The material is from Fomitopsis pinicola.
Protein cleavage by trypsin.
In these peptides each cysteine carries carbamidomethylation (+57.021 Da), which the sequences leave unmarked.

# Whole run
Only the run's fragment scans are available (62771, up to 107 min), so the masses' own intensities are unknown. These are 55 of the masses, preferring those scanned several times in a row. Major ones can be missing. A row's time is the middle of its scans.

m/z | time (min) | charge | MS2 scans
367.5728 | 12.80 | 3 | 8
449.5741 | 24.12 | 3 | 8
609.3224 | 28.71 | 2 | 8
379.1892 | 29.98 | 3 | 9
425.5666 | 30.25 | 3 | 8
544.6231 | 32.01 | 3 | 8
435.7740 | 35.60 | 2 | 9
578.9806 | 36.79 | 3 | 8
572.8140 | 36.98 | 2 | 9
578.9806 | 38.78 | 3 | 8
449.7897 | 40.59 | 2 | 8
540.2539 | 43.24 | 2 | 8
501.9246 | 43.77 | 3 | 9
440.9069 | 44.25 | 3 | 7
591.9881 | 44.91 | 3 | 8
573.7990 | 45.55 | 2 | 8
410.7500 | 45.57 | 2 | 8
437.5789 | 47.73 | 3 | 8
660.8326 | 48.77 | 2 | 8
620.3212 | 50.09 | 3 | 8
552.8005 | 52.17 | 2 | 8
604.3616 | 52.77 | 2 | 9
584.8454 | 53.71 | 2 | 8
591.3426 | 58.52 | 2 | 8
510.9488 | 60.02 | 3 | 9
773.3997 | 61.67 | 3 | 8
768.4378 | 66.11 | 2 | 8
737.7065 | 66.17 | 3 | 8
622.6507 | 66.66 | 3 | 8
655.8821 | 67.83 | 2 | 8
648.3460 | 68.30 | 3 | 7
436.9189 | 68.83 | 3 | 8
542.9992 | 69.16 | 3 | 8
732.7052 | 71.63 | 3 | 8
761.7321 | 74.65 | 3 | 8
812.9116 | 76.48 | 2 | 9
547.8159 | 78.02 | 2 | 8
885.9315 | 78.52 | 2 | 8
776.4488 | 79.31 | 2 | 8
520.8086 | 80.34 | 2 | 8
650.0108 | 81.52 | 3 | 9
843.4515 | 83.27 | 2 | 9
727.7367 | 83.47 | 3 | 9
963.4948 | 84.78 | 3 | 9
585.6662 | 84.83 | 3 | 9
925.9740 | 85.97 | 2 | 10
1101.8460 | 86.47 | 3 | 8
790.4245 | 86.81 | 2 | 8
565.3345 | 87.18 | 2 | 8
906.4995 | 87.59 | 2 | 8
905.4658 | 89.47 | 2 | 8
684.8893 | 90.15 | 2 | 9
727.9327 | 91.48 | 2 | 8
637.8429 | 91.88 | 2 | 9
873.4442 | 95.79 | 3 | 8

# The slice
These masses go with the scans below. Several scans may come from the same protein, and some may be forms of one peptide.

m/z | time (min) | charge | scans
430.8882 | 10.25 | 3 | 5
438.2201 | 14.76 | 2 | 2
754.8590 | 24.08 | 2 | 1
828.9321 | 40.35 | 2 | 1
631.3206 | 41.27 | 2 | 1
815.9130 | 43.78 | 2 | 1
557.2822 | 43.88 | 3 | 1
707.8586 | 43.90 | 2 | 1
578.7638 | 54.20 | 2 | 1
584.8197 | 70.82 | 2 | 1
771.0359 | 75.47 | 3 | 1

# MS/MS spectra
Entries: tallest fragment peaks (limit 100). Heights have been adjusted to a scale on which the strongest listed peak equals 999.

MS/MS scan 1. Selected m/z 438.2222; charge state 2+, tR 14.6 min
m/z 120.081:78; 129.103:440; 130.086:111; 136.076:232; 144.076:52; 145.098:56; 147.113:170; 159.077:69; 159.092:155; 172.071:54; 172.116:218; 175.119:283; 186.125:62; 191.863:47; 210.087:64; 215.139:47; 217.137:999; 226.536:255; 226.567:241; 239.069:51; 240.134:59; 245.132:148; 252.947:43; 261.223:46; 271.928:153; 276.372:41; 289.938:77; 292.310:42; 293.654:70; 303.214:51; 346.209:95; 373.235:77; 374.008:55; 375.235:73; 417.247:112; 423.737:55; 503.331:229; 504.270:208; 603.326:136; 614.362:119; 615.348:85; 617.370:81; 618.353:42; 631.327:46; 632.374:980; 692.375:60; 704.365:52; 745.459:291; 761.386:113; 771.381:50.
Fragment annotation: 129.103 y1-18 | 130.086 y1-17 | 144.076 a2 | 147.113 y1 | 159.092 imm(W) | 172.071 b2 | 293.654 y5-17^2 | 346.209 y3 | 417.247 y4 | 603.326 y5
Matches:
  NGTWAAQK, 99%

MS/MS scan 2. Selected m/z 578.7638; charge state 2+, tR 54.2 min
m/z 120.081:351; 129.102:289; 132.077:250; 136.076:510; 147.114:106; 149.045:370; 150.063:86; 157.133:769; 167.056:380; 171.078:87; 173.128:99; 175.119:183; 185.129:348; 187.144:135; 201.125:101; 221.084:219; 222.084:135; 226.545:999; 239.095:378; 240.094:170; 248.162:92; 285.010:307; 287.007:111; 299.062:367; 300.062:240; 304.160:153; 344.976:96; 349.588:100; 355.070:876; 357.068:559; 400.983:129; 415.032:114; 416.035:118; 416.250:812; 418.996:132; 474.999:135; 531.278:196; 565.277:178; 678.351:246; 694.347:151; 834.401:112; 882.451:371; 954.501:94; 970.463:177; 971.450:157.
Fragment annotation: 120.081 imm(F) | 175.119 y1 | 304.160 y2 | 565.277 y4 | 678.351 y5 | 882.451 y7
Matches:
  NCGFINFER, 90%

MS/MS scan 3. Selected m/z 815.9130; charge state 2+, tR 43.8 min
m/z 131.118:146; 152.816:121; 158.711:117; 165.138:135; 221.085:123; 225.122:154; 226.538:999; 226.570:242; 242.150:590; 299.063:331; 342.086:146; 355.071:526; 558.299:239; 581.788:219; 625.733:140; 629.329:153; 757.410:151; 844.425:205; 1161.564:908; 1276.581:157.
Fragment annotation: 225.122 b2-17 | 242.150 b2 | 558.299 y6 | 629.329 y7 | 844.425 y9 | 1161.564 y12 | 1276.581 y13
Matches:
  LQIDPGYSQAPATGGR, 90%

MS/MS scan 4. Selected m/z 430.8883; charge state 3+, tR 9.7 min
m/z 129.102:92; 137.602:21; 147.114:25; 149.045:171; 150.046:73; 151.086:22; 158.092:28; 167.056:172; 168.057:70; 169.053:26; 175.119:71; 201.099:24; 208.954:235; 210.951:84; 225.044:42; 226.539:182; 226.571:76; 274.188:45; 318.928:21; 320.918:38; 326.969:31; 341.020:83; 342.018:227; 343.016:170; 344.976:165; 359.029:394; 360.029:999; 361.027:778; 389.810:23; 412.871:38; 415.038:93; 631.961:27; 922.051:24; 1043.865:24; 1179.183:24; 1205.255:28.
Fragment annotation: none
Matches: unidentified

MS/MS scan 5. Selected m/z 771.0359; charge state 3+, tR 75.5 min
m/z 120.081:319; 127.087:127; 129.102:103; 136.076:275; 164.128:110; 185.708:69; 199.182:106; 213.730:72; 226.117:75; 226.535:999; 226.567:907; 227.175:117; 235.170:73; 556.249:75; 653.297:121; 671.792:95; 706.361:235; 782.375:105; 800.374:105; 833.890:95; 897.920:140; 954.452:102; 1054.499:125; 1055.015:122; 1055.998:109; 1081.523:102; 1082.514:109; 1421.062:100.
Fragment annotation: none
Matches: no confident match

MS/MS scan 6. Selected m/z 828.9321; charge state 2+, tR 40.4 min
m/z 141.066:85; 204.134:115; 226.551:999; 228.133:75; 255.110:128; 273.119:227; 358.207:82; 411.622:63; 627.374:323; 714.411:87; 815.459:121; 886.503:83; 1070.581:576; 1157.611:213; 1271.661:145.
Fragment annotation: 141.066 b2-18 | 204.134 y2 | 228.133 internal NL | 255.110 b3-18 | 273.119 b3 | 627.374 y7 | 714.411 y8 | 815.459 y9 | 886.503 y10 | 1070.581 y12 | 1157.611 y13 | 1271.661 y14
Matches:
  GTNLNSPSATSPGGVLGK, 99%

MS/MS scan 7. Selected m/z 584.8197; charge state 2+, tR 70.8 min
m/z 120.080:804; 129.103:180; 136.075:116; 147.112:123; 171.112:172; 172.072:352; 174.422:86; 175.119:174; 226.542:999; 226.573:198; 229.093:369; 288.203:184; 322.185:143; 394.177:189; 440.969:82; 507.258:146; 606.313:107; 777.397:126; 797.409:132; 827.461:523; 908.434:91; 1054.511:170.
Fragment annotation: 172.072 b2 | 175.119 y1 | 229.093 b3 | 288.203 y2 | 827.461 y7
Matches:
  NGGLPVLDDLR, 99%
Likely interfering peptide: ALHDTFAAFGNVLSCK, charge 3, m/z 584.29; its peaks: 147.112 y1 | 322.185 b3 | 394.177 y3 | 507.258 y4 | 777.397 y7

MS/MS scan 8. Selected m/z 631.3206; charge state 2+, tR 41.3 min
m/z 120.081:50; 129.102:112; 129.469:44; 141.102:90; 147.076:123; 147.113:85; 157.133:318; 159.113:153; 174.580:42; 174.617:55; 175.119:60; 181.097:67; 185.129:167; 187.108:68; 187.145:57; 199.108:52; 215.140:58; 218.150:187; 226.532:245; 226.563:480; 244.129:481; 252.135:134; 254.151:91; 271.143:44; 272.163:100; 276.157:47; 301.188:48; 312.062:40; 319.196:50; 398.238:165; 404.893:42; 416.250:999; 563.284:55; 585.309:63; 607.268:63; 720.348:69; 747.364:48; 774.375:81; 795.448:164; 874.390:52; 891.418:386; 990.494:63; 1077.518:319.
Fragment annotation: 157.133 a2 | 175.119 y1 | 185.129 b2 | 244.129 internal SVG | 254.151 b3-18 | 271.143 internal VGN | 272.163 b3 | 607.268 y5 | 720.348 y6 | 874.390 y8-17 | 891.418 y8 | 990.494 y9 | 1077.518 y10
Matches:
  AISVGNLDDTTR, 99%

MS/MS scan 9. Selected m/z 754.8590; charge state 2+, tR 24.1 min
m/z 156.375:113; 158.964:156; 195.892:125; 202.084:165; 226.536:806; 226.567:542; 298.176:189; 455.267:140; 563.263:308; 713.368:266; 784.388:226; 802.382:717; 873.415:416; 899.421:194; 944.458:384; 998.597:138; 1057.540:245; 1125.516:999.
Fragment annotation: 202.084 b2 | 802.382 y7 | 873.415 y8 | 944.458 y9 | 1057.540 y10
Matches:
  SNSYLAAPSSNQNR, 90%

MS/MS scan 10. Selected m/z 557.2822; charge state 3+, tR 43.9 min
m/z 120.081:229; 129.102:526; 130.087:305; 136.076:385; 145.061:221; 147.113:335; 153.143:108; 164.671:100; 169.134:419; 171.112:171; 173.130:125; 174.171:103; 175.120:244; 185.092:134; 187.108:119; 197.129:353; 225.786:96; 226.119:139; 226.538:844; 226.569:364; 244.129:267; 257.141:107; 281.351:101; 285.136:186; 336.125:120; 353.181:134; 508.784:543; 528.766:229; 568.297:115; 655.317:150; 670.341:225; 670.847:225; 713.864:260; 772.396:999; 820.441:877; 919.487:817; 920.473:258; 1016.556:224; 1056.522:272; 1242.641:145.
Fragment annotation: 120.081 imm(F) | 145.061 b2 | 175.120 y1 | 226.119 b3-18 | 244.129 b3 | 528.766 y9^2 | 670.341 y12^2 | 670.847 y12^2 isotope | 713.864 y13^2 | 772.396 y7 | 1056.522 y9
Matches:
  SGVSPSVHFPNGELSR, 90%

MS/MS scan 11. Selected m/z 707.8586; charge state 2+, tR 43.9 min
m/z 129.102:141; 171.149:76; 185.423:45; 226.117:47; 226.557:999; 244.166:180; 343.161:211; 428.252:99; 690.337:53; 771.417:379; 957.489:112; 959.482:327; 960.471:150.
Fragment annotation: 343.161 b4 | 771.417 y7 | 959.482 y9
Matches:
  LGGDIGMPNGQTVR, 60%

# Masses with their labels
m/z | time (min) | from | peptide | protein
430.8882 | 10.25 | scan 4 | unlabelled | -
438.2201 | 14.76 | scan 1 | NGTWAAQK | PUM-HD domain-containing protein (S8FPC6)
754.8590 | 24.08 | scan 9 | SNSYLAAPSSNQNR | PUM-HD domain-containing protein (S8FPC6)
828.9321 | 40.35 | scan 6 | GTNLNSPSATSPGGVLGK | PUM-HD domain-containing protein (S8FPC6)
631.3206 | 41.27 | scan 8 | AISVGNLDDTTR | PUM-HD domain-containing protein (S8FPC6)
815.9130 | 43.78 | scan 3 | LQIDPGYSQAPATGGR | PUM-HD domain-containing protein (S8FPC6)
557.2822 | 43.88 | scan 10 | SGVSPSVHFPNGELSR | PUM-HD domain-containing protein (S8FPC6)
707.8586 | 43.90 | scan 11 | LGGDIGMPNGQTVR (uncertain) | PUM-HD domain-containing protein (S8FPC6), if the peptide is right
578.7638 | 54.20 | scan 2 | NCGFINFER | PUM-HD domain-containing protein (S8FPC6)
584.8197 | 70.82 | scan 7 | NGGLPVLDDLR | PUM-HD domain-containing protein (S8FPC6)
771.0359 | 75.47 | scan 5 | unlabelled | -

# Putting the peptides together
- Scans 1, 2, 3, 6, 7, 8, 9 and 10: 8 peptides of PUM-HD domain-containing protein (FOMPIDRAFT_1023922, S8FPC6, Fomitopsis schrenkii). These scans cover residues 202-212, 346-357, 395-424, 529-546, 603-611, 858-865 and 1163-1178 of its 1277 residues. Scan 11 may belong here too.